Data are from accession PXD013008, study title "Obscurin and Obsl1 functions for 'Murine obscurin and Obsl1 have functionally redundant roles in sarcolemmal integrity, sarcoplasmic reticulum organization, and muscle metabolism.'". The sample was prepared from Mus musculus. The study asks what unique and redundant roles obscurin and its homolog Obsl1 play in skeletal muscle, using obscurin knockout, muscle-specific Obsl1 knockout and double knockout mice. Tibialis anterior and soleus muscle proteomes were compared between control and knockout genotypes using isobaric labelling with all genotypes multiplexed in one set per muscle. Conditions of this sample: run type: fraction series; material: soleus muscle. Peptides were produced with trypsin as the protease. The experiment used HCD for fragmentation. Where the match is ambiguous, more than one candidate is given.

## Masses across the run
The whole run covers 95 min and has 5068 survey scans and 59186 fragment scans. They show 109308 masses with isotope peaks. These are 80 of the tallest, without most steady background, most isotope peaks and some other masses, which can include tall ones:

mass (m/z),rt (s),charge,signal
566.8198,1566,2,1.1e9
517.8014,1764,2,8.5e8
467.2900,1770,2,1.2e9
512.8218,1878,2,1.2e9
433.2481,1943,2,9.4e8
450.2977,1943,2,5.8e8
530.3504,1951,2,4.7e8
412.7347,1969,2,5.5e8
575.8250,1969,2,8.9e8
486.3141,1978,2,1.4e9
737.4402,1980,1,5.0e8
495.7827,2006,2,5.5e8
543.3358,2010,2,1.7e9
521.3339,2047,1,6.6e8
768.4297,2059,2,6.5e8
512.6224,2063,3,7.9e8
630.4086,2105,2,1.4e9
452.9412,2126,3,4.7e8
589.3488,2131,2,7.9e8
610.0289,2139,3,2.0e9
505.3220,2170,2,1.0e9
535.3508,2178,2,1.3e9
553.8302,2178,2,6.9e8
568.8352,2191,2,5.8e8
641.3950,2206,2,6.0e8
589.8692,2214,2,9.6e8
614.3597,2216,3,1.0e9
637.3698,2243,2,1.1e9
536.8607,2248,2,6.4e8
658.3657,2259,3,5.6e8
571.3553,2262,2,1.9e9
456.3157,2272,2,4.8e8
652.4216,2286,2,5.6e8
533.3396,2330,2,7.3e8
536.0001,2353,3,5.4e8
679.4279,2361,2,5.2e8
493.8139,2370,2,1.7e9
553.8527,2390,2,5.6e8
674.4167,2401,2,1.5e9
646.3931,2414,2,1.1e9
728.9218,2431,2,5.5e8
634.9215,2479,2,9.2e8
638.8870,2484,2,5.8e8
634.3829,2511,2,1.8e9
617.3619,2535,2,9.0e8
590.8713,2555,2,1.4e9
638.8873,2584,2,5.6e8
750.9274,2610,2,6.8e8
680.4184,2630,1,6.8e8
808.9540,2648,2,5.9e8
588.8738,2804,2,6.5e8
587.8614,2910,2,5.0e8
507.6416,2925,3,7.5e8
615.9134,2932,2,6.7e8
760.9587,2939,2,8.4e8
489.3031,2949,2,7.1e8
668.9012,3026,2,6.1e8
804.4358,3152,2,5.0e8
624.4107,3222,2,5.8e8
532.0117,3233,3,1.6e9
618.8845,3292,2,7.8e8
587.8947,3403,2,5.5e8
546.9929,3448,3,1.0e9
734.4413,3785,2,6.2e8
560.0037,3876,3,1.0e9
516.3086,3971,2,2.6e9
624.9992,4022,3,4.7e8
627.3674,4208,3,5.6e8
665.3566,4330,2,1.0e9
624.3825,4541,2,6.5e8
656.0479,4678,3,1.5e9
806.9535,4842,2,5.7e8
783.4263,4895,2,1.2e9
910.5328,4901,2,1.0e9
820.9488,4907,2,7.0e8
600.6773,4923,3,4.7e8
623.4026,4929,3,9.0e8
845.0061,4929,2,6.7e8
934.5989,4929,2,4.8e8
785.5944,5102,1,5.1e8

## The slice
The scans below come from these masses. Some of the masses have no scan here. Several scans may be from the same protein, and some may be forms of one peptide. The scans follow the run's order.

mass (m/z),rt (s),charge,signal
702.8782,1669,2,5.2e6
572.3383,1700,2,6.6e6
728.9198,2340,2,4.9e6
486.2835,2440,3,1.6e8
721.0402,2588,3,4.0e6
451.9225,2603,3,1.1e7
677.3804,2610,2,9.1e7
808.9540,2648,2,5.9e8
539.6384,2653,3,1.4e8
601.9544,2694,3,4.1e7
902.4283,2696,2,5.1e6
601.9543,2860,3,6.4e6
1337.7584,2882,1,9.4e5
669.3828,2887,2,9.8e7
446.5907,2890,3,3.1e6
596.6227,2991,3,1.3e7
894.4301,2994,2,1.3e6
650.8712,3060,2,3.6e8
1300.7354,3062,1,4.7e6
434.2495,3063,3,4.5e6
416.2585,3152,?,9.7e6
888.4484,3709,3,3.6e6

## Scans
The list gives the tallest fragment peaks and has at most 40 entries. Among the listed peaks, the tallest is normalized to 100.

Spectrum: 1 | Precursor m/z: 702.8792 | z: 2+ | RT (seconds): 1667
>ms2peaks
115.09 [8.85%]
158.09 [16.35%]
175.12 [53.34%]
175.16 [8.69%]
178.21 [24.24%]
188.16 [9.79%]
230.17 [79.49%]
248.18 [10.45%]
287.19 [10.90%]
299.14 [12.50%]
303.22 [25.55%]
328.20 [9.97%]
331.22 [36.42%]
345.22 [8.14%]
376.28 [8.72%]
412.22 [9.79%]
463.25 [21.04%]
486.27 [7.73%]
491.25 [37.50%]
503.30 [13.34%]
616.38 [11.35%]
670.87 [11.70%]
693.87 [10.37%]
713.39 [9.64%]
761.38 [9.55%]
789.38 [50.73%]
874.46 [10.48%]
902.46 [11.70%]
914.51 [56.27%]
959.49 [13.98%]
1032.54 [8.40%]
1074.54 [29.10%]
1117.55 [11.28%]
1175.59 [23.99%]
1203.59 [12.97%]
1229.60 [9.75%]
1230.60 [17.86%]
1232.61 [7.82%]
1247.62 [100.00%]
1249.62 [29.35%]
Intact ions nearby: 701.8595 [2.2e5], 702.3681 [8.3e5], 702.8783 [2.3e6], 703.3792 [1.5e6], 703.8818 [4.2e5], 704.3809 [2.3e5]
What each peak is: 175.12 -> y1, 345.22 -> y3, 503.30 -> y5, 616.38 -> y6, 914.51 -> y9, 1074.54 -> y10, 331.22 -> b1, 491.25 -> b2, 789.38 -> b5, 902.46 -> b6, 959.49 -> b7, 1117.55 -> b9, 158.09 -> y1-NH3, 328.20 -> y3-NH3, 486.27 -> y5-NH3, 713.39 -> y7-NH3, 303.22 -> a1, 463.25 -> a2, 761.38 -> a5, 874.46 -> a6, 693.87 -> prec-H2O²⁺, 299.14 -> int. PSN, 412.22 -> int. PSNL, 230.17 -> cleaved tag
Best match: (+229.16)-TC(+57.02)PSNLGTGLR
Estimated confidence: 0.99
Close rivals: nothing close
Source protein: Creatine kinase M-type (Ckm, P07310) (or a close relative)

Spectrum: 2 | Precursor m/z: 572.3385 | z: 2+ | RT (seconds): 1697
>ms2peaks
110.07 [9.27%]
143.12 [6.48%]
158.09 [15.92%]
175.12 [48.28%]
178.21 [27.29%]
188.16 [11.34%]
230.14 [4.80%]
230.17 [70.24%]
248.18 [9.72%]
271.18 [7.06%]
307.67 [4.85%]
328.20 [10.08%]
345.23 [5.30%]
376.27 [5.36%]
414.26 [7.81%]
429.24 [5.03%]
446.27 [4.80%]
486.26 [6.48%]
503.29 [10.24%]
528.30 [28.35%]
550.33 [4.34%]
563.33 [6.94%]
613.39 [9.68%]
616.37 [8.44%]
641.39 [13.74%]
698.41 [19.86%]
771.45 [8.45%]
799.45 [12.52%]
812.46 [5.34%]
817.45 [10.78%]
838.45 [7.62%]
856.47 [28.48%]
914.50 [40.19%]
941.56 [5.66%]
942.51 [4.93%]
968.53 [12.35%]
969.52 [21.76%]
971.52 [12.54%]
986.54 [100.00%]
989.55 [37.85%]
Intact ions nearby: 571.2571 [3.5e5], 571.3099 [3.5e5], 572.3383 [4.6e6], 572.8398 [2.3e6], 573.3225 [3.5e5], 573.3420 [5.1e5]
Compared with scan 1, this peptide measures about 261.08 Da lighter. The peaks in common include that scan's y1, y3, y5 and y6. Shifted by that mass: scan 1's b5 to 528.30 (b3 here), b6 to 641.39 (b4 here), b7 to 698.41 (b5 here), b9 to 856.47 (b7 here).
What each peak is: 175.12 -> y1, 345.23 -> y3, 446.27 -> y4, 503.29 -> y5, 616.37 -> y6, 817.45 -> y8, 414.26 -> b2, 528.30 -> b3, 641.39 -> b4, 698.41 -> b5, 799.45 -> b6, 856.47 -> b7, 158.09 -> y1-NH3, 271.18 -> y2-NH3, 328.20 -> y3-NH3, 429.24 -> y4-NH3, 486.26 -> y5-NH3, 613.39 -> a4, 771.45 -> a6, 563.33 -> prec-H2O²⁺, 230.17 -> cleaved tag
Best match: (+229.16)-PSNLGTGLR
Estimated confidence: 0.99
Close rivals: nothing close
Source protein: Creatine kinase M-type (Ckm, P07310) (or a close relative)

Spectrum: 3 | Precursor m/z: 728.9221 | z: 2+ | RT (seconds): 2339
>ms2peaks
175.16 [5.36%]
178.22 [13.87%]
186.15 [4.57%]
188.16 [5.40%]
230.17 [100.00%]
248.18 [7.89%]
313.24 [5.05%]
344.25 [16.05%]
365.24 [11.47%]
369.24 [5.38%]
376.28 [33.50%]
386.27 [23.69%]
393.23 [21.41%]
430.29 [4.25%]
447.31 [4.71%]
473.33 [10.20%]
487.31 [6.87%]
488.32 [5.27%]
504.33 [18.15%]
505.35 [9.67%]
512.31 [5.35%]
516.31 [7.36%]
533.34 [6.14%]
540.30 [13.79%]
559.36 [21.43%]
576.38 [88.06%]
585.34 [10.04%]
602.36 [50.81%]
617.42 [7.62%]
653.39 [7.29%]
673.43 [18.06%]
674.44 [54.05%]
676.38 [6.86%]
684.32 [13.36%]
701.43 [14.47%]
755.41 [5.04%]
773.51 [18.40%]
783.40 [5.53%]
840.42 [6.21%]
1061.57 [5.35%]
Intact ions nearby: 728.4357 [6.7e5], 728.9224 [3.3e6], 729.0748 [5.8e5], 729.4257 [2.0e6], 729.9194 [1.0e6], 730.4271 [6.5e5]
What each peak is: 376.28 -> y1, 504.33 -> y2, 617.42 -> y3, 674.44 -> y4, 773.51 -> y5, 386.27 -> b1, 533.34 -> b2, 783.40 -> b4, 840.42 -> b5, 487.31 -> y2-NH3, 516.31 -> b2-NH3, 505.35 -> a2, 755.41 -> a4, 230.17 -> cleaved tag
Best match: (+229.16)-RFC(+47.98)VGLQK(+229.16)
Estimated confidence: 0.90
Close rivals: nothing close
Source protein: Creatine kinase M-type (Ckm, P07310)

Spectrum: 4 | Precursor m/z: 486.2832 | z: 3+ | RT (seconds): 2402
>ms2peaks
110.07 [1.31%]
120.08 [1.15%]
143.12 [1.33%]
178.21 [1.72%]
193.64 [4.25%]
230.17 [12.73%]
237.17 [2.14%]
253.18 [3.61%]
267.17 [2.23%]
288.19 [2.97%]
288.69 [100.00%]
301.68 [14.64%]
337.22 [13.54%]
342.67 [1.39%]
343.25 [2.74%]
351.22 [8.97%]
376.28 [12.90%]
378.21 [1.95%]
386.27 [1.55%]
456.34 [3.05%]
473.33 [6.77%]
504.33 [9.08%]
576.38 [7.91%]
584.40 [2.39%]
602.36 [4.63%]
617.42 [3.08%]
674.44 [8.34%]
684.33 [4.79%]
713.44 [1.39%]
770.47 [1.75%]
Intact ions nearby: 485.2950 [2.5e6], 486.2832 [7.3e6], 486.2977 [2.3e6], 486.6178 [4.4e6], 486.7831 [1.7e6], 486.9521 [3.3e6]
Same neutral mass as scan 3, at another charge. Recurring here: that scan's b1, y1, y2, y3 and y4.
What each peak is: 376.28 -> y1, 504.33 -> y2, 617.42 -> y3, 674.44 -> y4, 386.27 -> b1, 193.64 -> b1²⁺, 267.17 -> b2²⁺, 684.33 -> b3, 342.67 -> b3²⁺, 120.08 -> Imm-F, 230.17 -> cleaved tag
Best match: (+229.16)-RFC(+47.98)VGLQK(+229.16)
Estimated confidence: 0.90
Close rivals: nothing close
Source protein: Creatine kinase M-type (Ckm, P07310)

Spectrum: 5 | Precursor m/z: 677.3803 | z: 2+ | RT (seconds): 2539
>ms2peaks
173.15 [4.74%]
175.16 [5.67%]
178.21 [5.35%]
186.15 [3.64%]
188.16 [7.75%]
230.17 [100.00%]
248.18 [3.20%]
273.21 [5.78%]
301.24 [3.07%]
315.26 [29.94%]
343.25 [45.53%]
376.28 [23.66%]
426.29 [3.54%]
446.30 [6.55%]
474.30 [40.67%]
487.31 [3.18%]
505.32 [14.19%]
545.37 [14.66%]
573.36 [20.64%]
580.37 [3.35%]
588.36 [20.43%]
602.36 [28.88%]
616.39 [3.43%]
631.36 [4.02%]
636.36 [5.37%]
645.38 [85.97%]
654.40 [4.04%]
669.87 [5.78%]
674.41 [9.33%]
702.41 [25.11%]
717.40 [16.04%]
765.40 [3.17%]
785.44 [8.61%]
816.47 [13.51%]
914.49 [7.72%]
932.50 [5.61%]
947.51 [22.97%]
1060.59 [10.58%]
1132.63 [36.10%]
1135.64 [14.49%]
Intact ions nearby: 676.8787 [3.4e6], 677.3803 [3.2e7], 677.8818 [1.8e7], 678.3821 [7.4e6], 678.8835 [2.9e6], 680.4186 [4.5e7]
What each peak is: 376.28 -> y1, 505.32 -> y2, 343.25 -> b1, 474.30 -> b2, 573.36 -> b3, 702.41 -> b4, 487.31 -> y2-H2O, 588.36 -> y3-CH4SO, 717.40 -> y4-CH4SO, 816.47 -> y5-CH4SO, 947.51 -> y6-CH4SO, 785.44 -> b5-CH4SO, 914.49 -> b6-CH4SO, 315.26 -> a1, 446.30 -> a2, 545.37 -> a3, 674.41 -> a4, 645.38 -> prec-CH4SO²⁺, 230.17 -> cleaved tag
Best match: (+229.16)-LMVEM(+15.99)EK(+229.16)
Estimated confidence: 0.99
Close rivals: nothing close
Source protein: Creatine kinase M-type (Ckm, P07310)

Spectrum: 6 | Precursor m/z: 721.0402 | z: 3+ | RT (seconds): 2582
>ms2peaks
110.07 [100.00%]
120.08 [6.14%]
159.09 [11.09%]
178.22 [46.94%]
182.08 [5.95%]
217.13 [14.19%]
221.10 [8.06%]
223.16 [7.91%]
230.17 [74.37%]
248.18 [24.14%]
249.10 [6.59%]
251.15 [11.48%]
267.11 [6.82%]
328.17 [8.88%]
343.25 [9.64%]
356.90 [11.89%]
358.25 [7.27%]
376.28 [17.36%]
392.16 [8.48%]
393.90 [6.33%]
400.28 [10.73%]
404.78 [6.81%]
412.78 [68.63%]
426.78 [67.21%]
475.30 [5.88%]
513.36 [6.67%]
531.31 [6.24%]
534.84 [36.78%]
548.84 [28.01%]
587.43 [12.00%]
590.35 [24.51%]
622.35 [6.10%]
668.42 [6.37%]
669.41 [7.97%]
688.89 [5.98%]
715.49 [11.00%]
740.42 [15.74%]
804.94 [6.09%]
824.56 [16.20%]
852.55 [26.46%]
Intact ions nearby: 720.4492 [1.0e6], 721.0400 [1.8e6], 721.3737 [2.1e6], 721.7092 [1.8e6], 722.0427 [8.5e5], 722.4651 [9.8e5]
What each peak is: 182.08 -> y1, 587.43 -> b1, 715.49 -> b3, 358.25 -> b3²⁺, 852.55 -> b4, 426.78 -> b4²⁺, 475.30 -> b5²⁺, 548.84 -> b6²⁺, 622.35 -> b7²⁺, 392.16 -> int. PFM(+15.99), 110.07 -> Imm-H, 120.08 -> Imm-F, 159.09 -> Imm-W, 230.17 -> cleaved tag
Best match: (+229.16)-K(+229.16)AGHPFM(+15.99)WNEHLGY
Estimated confidence: 0.95
Close rivals: nothing close
Source protein: Creatine kinase M-type (Ckm, P07310)

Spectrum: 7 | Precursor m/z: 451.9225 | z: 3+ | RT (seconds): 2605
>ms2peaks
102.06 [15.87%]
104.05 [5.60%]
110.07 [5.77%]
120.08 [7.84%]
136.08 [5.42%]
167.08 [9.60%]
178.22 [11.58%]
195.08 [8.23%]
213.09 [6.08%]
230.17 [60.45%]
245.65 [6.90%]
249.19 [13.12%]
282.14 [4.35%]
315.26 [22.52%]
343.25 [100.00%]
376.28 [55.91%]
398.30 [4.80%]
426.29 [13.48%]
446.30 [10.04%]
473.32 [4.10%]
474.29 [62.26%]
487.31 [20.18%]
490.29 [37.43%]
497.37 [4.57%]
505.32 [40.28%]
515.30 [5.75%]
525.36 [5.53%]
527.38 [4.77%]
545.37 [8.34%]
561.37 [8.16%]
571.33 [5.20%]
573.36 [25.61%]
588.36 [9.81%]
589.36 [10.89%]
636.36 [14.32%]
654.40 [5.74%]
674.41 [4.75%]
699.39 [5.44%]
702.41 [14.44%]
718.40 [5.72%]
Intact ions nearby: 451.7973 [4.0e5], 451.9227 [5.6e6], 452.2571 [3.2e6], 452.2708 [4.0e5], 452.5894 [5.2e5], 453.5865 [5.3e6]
The same neutral mass as scan 5, in a different charge state. A modification may sit on another residue here, which would move the fragments between the two sites. Shared peaks include that scan's b1, y1 and y2.
What each peak is: 376.28 -> y1, 505.32 -> y2, 636.36 -> y3, 343.25 -> b1, 490.29 -> b2, 589.36 -> b3, 718.40 -> b4, 487.31 -> y2-H2O, 426.29 -> b2-CH4SO, 315.26 -> a1, 561.37 -> a3, 102.06 -> Imm-E, 104.05 -> Imm-M, 230.17 -> cleaved tag
Best match: (+229.16)-LM(+15.99)VEMEK(+229.16)
Estimated confidence: 0.85
Close rivals: (+229.16)-LMVEM(+15.99)EK(+229.16) 0.15
The fragments leave the site open.
Source protein: Creatine kinase M-type (Ckm, P07310)

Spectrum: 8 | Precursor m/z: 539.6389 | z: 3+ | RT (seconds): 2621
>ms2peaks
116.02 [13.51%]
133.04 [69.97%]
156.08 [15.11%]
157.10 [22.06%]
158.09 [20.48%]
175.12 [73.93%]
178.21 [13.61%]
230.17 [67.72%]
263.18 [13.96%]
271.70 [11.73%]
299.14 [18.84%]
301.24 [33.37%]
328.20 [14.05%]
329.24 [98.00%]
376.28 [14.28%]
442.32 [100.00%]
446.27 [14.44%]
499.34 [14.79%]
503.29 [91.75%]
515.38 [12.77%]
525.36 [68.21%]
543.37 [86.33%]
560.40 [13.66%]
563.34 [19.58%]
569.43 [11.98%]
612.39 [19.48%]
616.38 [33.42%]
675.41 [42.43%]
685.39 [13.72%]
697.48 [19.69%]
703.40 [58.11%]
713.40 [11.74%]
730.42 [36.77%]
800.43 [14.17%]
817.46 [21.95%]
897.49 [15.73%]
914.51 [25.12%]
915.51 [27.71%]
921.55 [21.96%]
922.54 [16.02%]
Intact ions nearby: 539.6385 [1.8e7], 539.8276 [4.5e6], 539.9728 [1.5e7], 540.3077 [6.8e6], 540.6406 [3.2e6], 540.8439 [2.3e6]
Relative to scan 1, the neutral mass is about 212.15 Da heavier. Shared peaks include scan 1's y1, y5, y6 and y9. Moved by the same mass: scan 1's b1 to 543.37 (b3 here), b2 to 703.40 (b4 here).
What each peak is: 175.12 -> y1, 446.27 -> y4, 503.29 -> y5, 616.38 -> y6, 730.42 -> y7, 817.46 -> y8, 914.51 -> y9, 329.24 -> b1, 442.32 -> b2, 543.37 -> b3, 703.40 -> b4, 158.09 -> y1-NH3, 328.20 -> y3-NH3, 713.40 -> y7-NH3, 800.43 -> y8-NH3, 897.49 -> y9-NH3, 525.36 -> b3-H2O, 685.39 -> b4-H2O, 301.24 -> a1, 515.38 -> a3, 675.41 -> a4, 299.14 -> int. PSN, 133.04 -> Imm-C(cam), 230.17 -> cleaved tag, 915.51 -> y9 iso1
Best match: (+229.16)-VLTC(+57.02)PSNLGTGLR
Estimated confidence: 0.99
Close rivals: nothing close
Source protein: Creatine kinase M-type (Ckm, P07310)

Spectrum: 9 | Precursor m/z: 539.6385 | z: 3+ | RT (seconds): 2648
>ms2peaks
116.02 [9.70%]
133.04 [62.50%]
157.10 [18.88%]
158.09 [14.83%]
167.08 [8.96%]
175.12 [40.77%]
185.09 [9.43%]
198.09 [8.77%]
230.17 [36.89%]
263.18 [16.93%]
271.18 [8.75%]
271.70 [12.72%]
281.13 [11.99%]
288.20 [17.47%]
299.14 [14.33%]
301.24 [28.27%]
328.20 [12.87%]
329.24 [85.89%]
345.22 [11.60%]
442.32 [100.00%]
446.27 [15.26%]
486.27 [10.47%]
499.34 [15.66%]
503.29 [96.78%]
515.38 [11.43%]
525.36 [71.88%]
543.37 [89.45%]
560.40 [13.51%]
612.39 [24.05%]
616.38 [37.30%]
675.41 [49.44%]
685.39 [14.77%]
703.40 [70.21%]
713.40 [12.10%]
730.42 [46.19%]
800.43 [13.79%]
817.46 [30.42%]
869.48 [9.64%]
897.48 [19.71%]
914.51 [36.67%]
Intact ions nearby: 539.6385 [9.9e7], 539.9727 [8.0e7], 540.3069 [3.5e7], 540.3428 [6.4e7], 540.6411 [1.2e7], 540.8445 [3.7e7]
Same precursor as scan 8 and at about the same time. The peaks in common include scan 8's b4, y1, y4, y5, y6, y7, y8 and y9.
What each peak is: 175.12 -> y1, 288.20 -> y2, 345.22 -> y3, 446.27 -> y4, 503.29 -> y5, 616.38 -> y6, 730.42 -> y7, 817.46 -> y8, 914.51 -> y9, 329.24 -> b1, 442.32 -> b2, 543.37 -> b3, 703.40 -> b4, 158.09 -> y1-NH3, 271.18 -> y2-NH3, 328.20 -> y3-NH3, 486.27 -> y5-NH3, 713.40 -> y7-NH3, 800.43 -> y8-NH3, 897.48 -> y9-NH3, 525.36 -> b3-H2O, 685.39 -> b4-H2O, 869.48 -> b6-H2O, 301.24 -> a1, 515.38 -> a3, 675.41 -> a4, 157.10 -> int. PS-CO, 167.08 -> int. PS-H2O, 185.09 -> int. PS, 281.13 -> int. PSN-H2O, 299.14 -> int. PSN, 133.04 -> Imm-C(cam), 230.17 -> cleaved tag
Best match: (+229.16)-VLTC(+57.02)PSNLGTGLR
Estimated confidence: 0.99
Close rivals: nothing close
Source protein: Creatine kinase M-type (Ckm, P07310)

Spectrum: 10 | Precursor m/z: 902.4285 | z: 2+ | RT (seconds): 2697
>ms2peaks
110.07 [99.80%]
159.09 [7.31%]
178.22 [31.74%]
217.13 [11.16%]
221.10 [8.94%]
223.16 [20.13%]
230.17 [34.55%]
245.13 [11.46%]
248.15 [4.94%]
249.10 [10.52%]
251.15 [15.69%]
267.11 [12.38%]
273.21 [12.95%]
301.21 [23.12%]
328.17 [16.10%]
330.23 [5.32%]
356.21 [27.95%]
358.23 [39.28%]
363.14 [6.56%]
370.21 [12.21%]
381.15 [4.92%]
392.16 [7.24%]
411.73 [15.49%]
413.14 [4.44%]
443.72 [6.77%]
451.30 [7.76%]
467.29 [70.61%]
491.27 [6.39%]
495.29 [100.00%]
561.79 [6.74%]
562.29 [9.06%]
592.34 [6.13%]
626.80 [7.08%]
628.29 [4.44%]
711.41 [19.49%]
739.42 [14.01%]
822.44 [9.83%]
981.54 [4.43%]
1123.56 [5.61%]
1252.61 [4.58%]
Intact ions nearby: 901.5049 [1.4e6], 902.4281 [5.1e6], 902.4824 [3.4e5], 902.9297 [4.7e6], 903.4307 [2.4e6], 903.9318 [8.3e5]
Against scan 6, the neutral mass is about 357.26 Da lighter. Shifted by that mass, divided by the ion's charge: scan 6's b3 to 358.23 (b2 here), b4 to 495.29 (b3 here), b7²⁺ to 443.72 (b6²⁺ here).
What each peak is: 301.21 -> b1, 358.23 -> b2, 495.29 -> b3, 592.34 -> b4, 739.42 -> b5, 443.72 -> b6²⁺, 822.44 -> b6-CH4SO, 273.21 -> a1, 330.23 -> a2, 467.29 -> a3, 711.41 -> a5, 217.13 -> int. PF-CO, 223.16 -> int. HL-CO, 245.13 -> int. PF, 249.10 -> int. EH-H2O, 251.15 -> int. HL, 267.11 -> int. EH, 363.14 -> int. NEH-H2O, 381.15 -> int. NEH, 392.16 -> int. PFM(+15.99), 110.07 -> Imm-H, 159.09 -> Imm-W, 230.17 -> cleaved tag
Best match: (+229.16)-AGHPFM(+15.99)WNEHLGY
Estimated confidence: 0.90
Close rivals: (+229.16)-AGHPFMW(+15.99)NEHLGY 0.05
The fragments leave the site open.
Source protein: Creatine kinase M-type (Ckm, P07310)

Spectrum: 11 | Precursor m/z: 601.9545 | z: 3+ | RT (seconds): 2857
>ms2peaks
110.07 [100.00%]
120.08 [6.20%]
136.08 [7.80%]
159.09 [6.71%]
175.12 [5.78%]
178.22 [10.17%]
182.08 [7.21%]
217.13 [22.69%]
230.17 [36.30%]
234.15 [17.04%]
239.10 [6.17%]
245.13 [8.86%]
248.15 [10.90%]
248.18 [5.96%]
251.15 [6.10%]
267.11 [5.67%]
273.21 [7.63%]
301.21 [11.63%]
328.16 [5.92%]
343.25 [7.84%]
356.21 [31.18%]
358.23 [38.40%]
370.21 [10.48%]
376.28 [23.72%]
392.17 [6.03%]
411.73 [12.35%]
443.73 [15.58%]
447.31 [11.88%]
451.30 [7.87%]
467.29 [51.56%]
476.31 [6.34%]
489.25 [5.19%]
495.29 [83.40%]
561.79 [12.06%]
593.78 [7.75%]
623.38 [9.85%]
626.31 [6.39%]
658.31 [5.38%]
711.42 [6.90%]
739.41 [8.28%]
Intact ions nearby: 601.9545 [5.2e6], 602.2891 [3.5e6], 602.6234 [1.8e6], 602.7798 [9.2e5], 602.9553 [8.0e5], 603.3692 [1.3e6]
Same neutral mass as scan 10, in a different charge state, but 3 min later. Shared peaks include that scan's b1, b2, b3, b5 and b6²⁺.
What each peak is: 182.08 -> y1, 239.10 -> y2, 489.25 -> y4, 245.13 -> y4²⁺, 301.21 -> b1, 358.23 -> b2, 495.29 -> b3, 248.15 -> b3²⁺, 739.41 -> b5, 370.21 -> b5²⁺, 443.73 -> b6²⁺, 593.78 -> b8²⁺, 658.31 -> b9²⁺, 273.21 -> a1, 467.29 -> a3, 251.15 -> int. HL, 267.11 -> int. EH, 392.17 -> int. PFM(+15.99), 110.07 -> Imm-H, 120.08 -> Imm-F, 136.08 -> Imm-Y, 159.09 -> Imm-W, 230.17 -> cleaved tag
Best match: (+229.16)-AGHPFM(+15.99)WNEHLGY
Estimated confidence: 0.98
Close rivals: nothing close
Source protein: Creatine kinase M-type (Ckm, P07310)

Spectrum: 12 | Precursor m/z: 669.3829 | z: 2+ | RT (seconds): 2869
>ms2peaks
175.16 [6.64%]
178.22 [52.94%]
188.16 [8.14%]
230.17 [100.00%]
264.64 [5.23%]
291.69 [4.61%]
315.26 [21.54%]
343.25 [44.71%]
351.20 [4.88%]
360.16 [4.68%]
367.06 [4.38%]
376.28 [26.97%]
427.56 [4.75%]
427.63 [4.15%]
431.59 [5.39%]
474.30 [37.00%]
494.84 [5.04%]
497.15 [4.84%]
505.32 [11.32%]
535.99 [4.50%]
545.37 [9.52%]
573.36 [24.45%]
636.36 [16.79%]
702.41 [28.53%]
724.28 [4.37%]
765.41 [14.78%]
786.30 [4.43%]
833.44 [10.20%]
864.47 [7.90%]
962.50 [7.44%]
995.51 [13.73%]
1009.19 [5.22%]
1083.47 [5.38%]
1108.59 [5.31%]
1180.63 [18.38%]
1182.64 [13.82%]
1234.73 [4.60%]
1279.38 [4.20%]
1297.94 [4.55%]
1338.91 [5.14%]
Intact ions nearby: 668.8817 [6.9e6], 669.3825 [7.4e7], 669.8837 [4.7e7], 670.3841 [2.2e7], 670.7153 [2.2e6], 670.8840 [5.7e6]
Compared with scan 7, this peptide measures about 15.99 Da lighter. Shared peaks include that scan's b1, y1, y2 and y3. Moved by the same mass: that scan's b2 to 474.30, b3 to 573.36, b4 to 702.41.
What each peak is: 376.28 -> y1, 505.32 -> y2, 636.36 -> y3, 765.41 -> y4, 864.47 -> y5, 995.51 -> y6, 343.25 -> b1, 474.30 -> b2, 573.36 -> b3, 702.41 -> b4, 833.44 -> b5, 962.50 -> b6, 315.26 -> a1, 545.37 -> a3, 360.16 -> int. MVE, 230.17 -> cleaved tag
Best match: (+229.16)-LMVEMEK(+229.16)
Estimated confidence: 0.99
Close rivals: nothing close
Source protein: Creatine kinase M-type (Ckm, P07310)

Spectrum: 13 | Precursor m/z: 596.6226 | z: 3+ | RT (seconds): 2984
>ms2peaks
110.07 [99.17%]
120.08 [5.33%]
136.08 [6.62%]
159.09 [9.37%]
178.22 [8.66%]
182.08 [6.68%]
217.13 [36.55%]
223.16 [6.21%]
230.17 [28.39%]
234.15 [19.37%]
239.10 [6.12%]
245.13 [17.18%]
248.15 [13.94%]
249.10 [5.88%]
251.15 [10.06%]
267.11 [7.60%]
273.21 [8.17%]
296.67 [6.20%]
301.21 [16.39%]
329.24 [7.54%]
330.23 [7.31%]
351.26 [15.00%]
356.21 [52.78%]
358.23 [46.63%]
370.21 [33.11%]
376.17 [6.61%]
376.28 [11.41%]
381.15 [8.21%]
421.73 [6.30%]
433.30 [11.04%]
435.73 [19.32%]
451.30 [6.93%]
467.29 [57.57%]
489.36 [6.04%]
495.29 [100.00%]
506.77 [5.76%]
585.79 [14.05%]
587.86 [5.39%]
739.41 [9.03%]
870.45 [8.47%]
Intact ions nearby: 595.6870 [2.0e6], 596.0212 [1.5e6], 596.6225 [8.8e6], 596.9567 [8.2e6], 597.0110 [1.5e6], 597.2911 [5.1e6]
Relative to scan 11, this peptide measures about 16.00 Da lighter. The peaks in common include scan 11's b2, b3, b3²⁺, b5, b5²⁺, y1, y2 and y4²⁺. Moved by the same mass, divided by the ion's charge: scan 11's b6²⁺ to 435.73, b8²⁺ to 585.79.
What each peak is: 182.08 -> y1, 239.10 -> y2, 245.13 -> y4²⁺, 301.21 -> b1, 358.23 -> b2, 495.29 -> b3, 248.15 -> b3²⁺, 296.67 -> b4²⁺, 739.41 -> b5, 370.21 -> b5²⁺, 870.45 -> b6, 435.73 -> b6²⁺, 585.79 -> b8²⁺, 273.21 -> a1, 330.23 -> a2, 467.29 -> a3, 223.16 -> int. HL-CO, 249.10 -> int. EH-H2O, 251.15 -> int. HL, 267.11 -> int. EH, 376.17 -> int. PFM, 381.15 -> int. NEH, 110.07 -> Imm-H, 120.08 -> Imm-F, 136.08 -> Imm-Y, 159.09 -> Imm-W, 230.17 -> cleaved tag
Best match: (+229.16)-AGHPFMWNEHLGY
Estimated confidence: 0.99
Close rivals: nothing close
Source protein: Creatine kinase M-type (Ckm, P07310)

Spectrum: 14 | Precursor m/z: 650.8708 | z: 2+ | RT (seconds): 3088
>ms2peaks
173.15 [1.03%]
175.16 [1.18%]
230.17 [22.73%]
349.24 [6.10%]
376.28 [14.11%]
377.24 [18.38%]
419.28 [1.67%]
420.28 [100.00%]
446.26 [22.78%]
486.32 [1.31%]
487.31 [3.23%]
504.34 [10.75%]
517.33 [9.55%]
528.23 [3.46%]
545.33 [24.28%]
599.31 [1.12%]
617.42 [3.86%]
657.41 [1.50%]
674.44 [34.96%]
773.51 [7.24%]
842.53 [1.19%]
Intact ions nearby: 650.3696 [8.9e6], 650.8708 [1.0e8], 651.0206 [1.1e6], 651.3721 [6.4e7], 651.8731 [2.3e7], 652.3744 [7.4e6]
Compared with scan 4, the neutral mass is about 156.10 Da lighter. The peaks in common include that scan's y1, y2, y3 and y4. Moved by the same mass: that scan's b3 to 528.23 (b2 here).
What each peak is: 376.28 -> y1, 504.34 -> y2, 617.42 -> y3, 674.44 -> y4, 773.51 -> y5, 377.24 -> b1, 528.23 -> b2, 486.32 -> y2-H2O, 487.31 -> y2-NH3, 657.41 -> y4-NH3, 349.24 -> a1, 599.31 -> a3, 230.17 -> cleaved tag
Best match: (+229.16)-FC(+47.98)VGLQK(+229.16)
Estimated confidence: 0.90
Close rivals: nothing close
Source protein: Creatine kinase M-type (Ckm, P07310)

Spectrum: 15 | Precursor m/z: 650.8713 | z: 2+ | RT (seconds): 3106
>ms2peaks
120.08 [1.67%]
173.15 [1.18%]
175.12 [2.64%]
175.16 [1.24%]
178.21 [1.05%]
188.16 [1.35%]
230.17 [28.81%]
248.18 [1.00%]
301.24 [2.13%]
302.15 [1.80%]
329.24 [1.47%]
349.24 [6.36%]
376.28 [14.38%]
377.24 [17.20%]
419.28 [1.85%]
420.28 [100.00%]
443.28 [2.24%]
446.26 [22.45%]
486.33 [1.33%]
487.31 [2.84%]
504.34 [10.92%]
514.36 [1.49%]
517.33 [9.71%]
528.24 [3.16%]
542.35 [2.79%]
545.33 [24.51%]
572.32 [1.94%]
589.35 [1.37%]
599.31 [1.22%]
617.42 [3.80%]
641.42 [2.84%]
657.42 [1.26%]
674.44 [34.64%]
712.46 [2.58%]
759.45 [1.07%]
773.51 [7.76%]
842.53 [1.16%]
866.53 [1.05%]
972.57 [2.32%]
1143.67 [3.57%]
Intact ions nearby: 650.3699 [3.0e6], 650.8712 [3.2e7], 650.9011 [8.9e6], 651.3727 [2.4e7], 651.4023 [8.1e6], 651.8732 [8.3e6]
Same precursor as scan 14 and at about the same time. Shared peaks include that scan's b1, b2, y1, y2, y3, y4 and y5.
What each peak is: 376.28 -> y1, 504.34 -> y2, 617.42 -> y3, 674.44 -> y4, 773.51 -> y5, 377.24 -> b1, 528.24 -> b2, 486.33 -> y2-H2O, 487.31 -> y2-NH3, 657.42 -> y4-NH3, 349.24 -> a1, 599.31 -> a3, 120.08 -> Imm-F, 230.17 -> cleaved tag
Best match: (+229.16)-FC(+47.98)VGLQK(+229.16)
Estimated confidence: 0.90
Close rivals: nothing close
Source protein: Creatine kinase M-type (Ckm, P07310)

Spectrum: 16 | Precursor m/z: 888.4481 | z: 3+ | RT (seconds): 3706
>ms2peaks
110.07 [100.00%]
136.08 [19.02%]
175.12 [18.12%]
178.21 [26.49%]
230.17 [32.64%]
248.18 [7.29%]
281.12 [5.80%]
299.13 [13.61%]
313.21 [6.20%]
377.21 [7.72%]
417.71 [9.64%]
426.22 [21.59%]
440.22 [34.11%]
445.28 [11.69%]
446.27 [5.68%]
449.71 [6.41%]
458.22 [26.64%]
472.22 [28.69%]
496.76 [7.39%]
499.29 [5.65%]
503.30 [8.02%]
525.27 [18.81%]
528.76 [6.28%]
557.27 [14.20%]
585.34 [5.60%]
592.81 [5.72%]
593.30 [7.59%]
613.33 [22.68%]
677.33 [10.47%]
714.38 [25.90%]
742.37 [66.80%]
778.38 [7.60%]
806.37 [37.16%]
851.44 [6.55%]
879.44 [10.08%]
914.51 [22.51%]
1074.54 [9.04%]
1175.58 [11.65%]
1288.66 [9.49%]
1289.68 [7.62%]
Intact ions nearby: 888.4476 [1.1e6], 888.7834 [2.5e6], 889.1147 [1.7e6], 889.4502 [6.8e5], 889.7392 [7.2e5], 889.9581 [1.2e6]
Against scan 8, this peptide measures about 1046.43 Da heavier. Shared peaks include that scan's y1, y4 and y9.
What each peak is: 175.12 -> y1, 446.27 -> y4, 914.51 -> y9, 1074.54 -> y10, 1175.58 -> y11, 1288.66 -> y12, 377.21 -> b1, 677.33 -> b3, 806.37 -> b4, 472.22 -> b5²⁺, 528.76 -> b6²⁺, 557.27 -> b7²⁺, 499.29 -> b2-CH4SO, 613.33 -> b3-CH4SO, 742.37 -> b4-CH4SO, 879.44 -> b5-CH4SO, 778.38 -> a4, 281.12 -> int. PSN-H2O, 299.13 -> int. PSN, 110.07 -> Imm-H, 136.08 -> Imm-Y, 230.17 -> cleaved tag
Best match: (+229.16)-M(+15.99)WNEHLGYVLTC(+57.02)PSNLGTGLR
Estimated confidence: 0.99
Close rivals: nothing close
Source protein: Creatine kinase M-type (Ckm, P07310)

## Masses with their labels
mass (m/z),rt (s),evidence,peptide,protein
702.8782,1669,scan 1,(+229.16)-TC(+57.02)PSNLGTGLR,Ckm (or a close relative)
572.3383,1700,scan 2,(+229.16)-PSNLGTGLR,Ckm (or a close relative)
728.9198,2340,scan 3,(+229.16)-RFC(+47.98)VGLQK(+229.16),Ckm
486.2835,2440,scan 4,(+229.16)-RFC(+47.98)VGLQK(+229.16),Ckm
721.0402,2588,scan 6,(+229.16)-K(+229.16)AGHPFM(+15.99)WNEHLGY,Ckm
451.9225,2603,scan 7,(+229.16)-LM(+15.99)VEMEK(+229.16) (site uncertain),Ckm
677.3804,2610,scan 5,(+229.16)-LMVEM(+15.99)EK(+229.16),Ckm
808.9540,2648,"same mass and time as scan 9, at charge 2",(+229.16)-VLTC(+57.02)PSNLGTGLR,Ckm
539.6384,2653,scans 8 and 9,(+229.16)-VLTC(+57.02)PSNLGTGLR,Ckm
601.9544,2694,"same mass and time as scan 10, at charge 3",(+229.16)-AGHPFM(+15.99)WNEHLGY (site uncertain),Ckm
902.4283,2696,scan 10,(+229.16)-AGHPFM(+15.99)WNEHLGY (site uncertain),Ckm
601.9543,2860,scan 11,(+229.16)-AGHPFM(+15.99)WNEHLGY,Ckm
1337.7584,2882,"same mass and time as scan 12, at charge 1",(+229.16)-LMVEMEK(+229.16),Ckm
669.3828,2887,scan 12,(+229.16)-LMVEMEK(+229.16),Ckm
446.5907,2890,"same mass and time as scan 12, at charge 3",(+229.16)-LMVEMEK(+229.16),Ckm
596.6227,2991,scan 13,(+229.16)-AGHPFMWNEHLGY,Ckm
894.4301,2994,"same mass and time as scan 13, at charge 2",(+229.16)-AGHPFMWNEHLGY,Ckm
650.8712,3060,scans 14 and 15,(+229.16)-FC(+47.98)VGLQK(+229.16),Ckm
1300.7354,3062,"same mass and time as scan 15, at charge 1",(+229.16)-FC(+47.98)VGLQK(+229.16),Ckm
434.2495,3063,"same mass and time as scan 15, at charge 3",(+229.16)-FC(+47.98)VGLQK(+229.16),Ckm
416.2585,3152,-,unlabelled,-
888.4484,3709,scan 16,(+229.16)-M(+15.99)WNEHLGYVLTC(+57.02)PSNLGTGLR,Ckm

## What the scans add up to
- Scans 1, 2, 3, 4, 5, 6, 7, 8, 9, 10, 11, 12, 13, 14, 15 and 16: 9 peptides of Creatine kinase M-type (Ckm, P07310). These scans cover residues 252-259, 266-292 and 359-365 of its 381 residues. 2 of the peptides could also come from a close relative.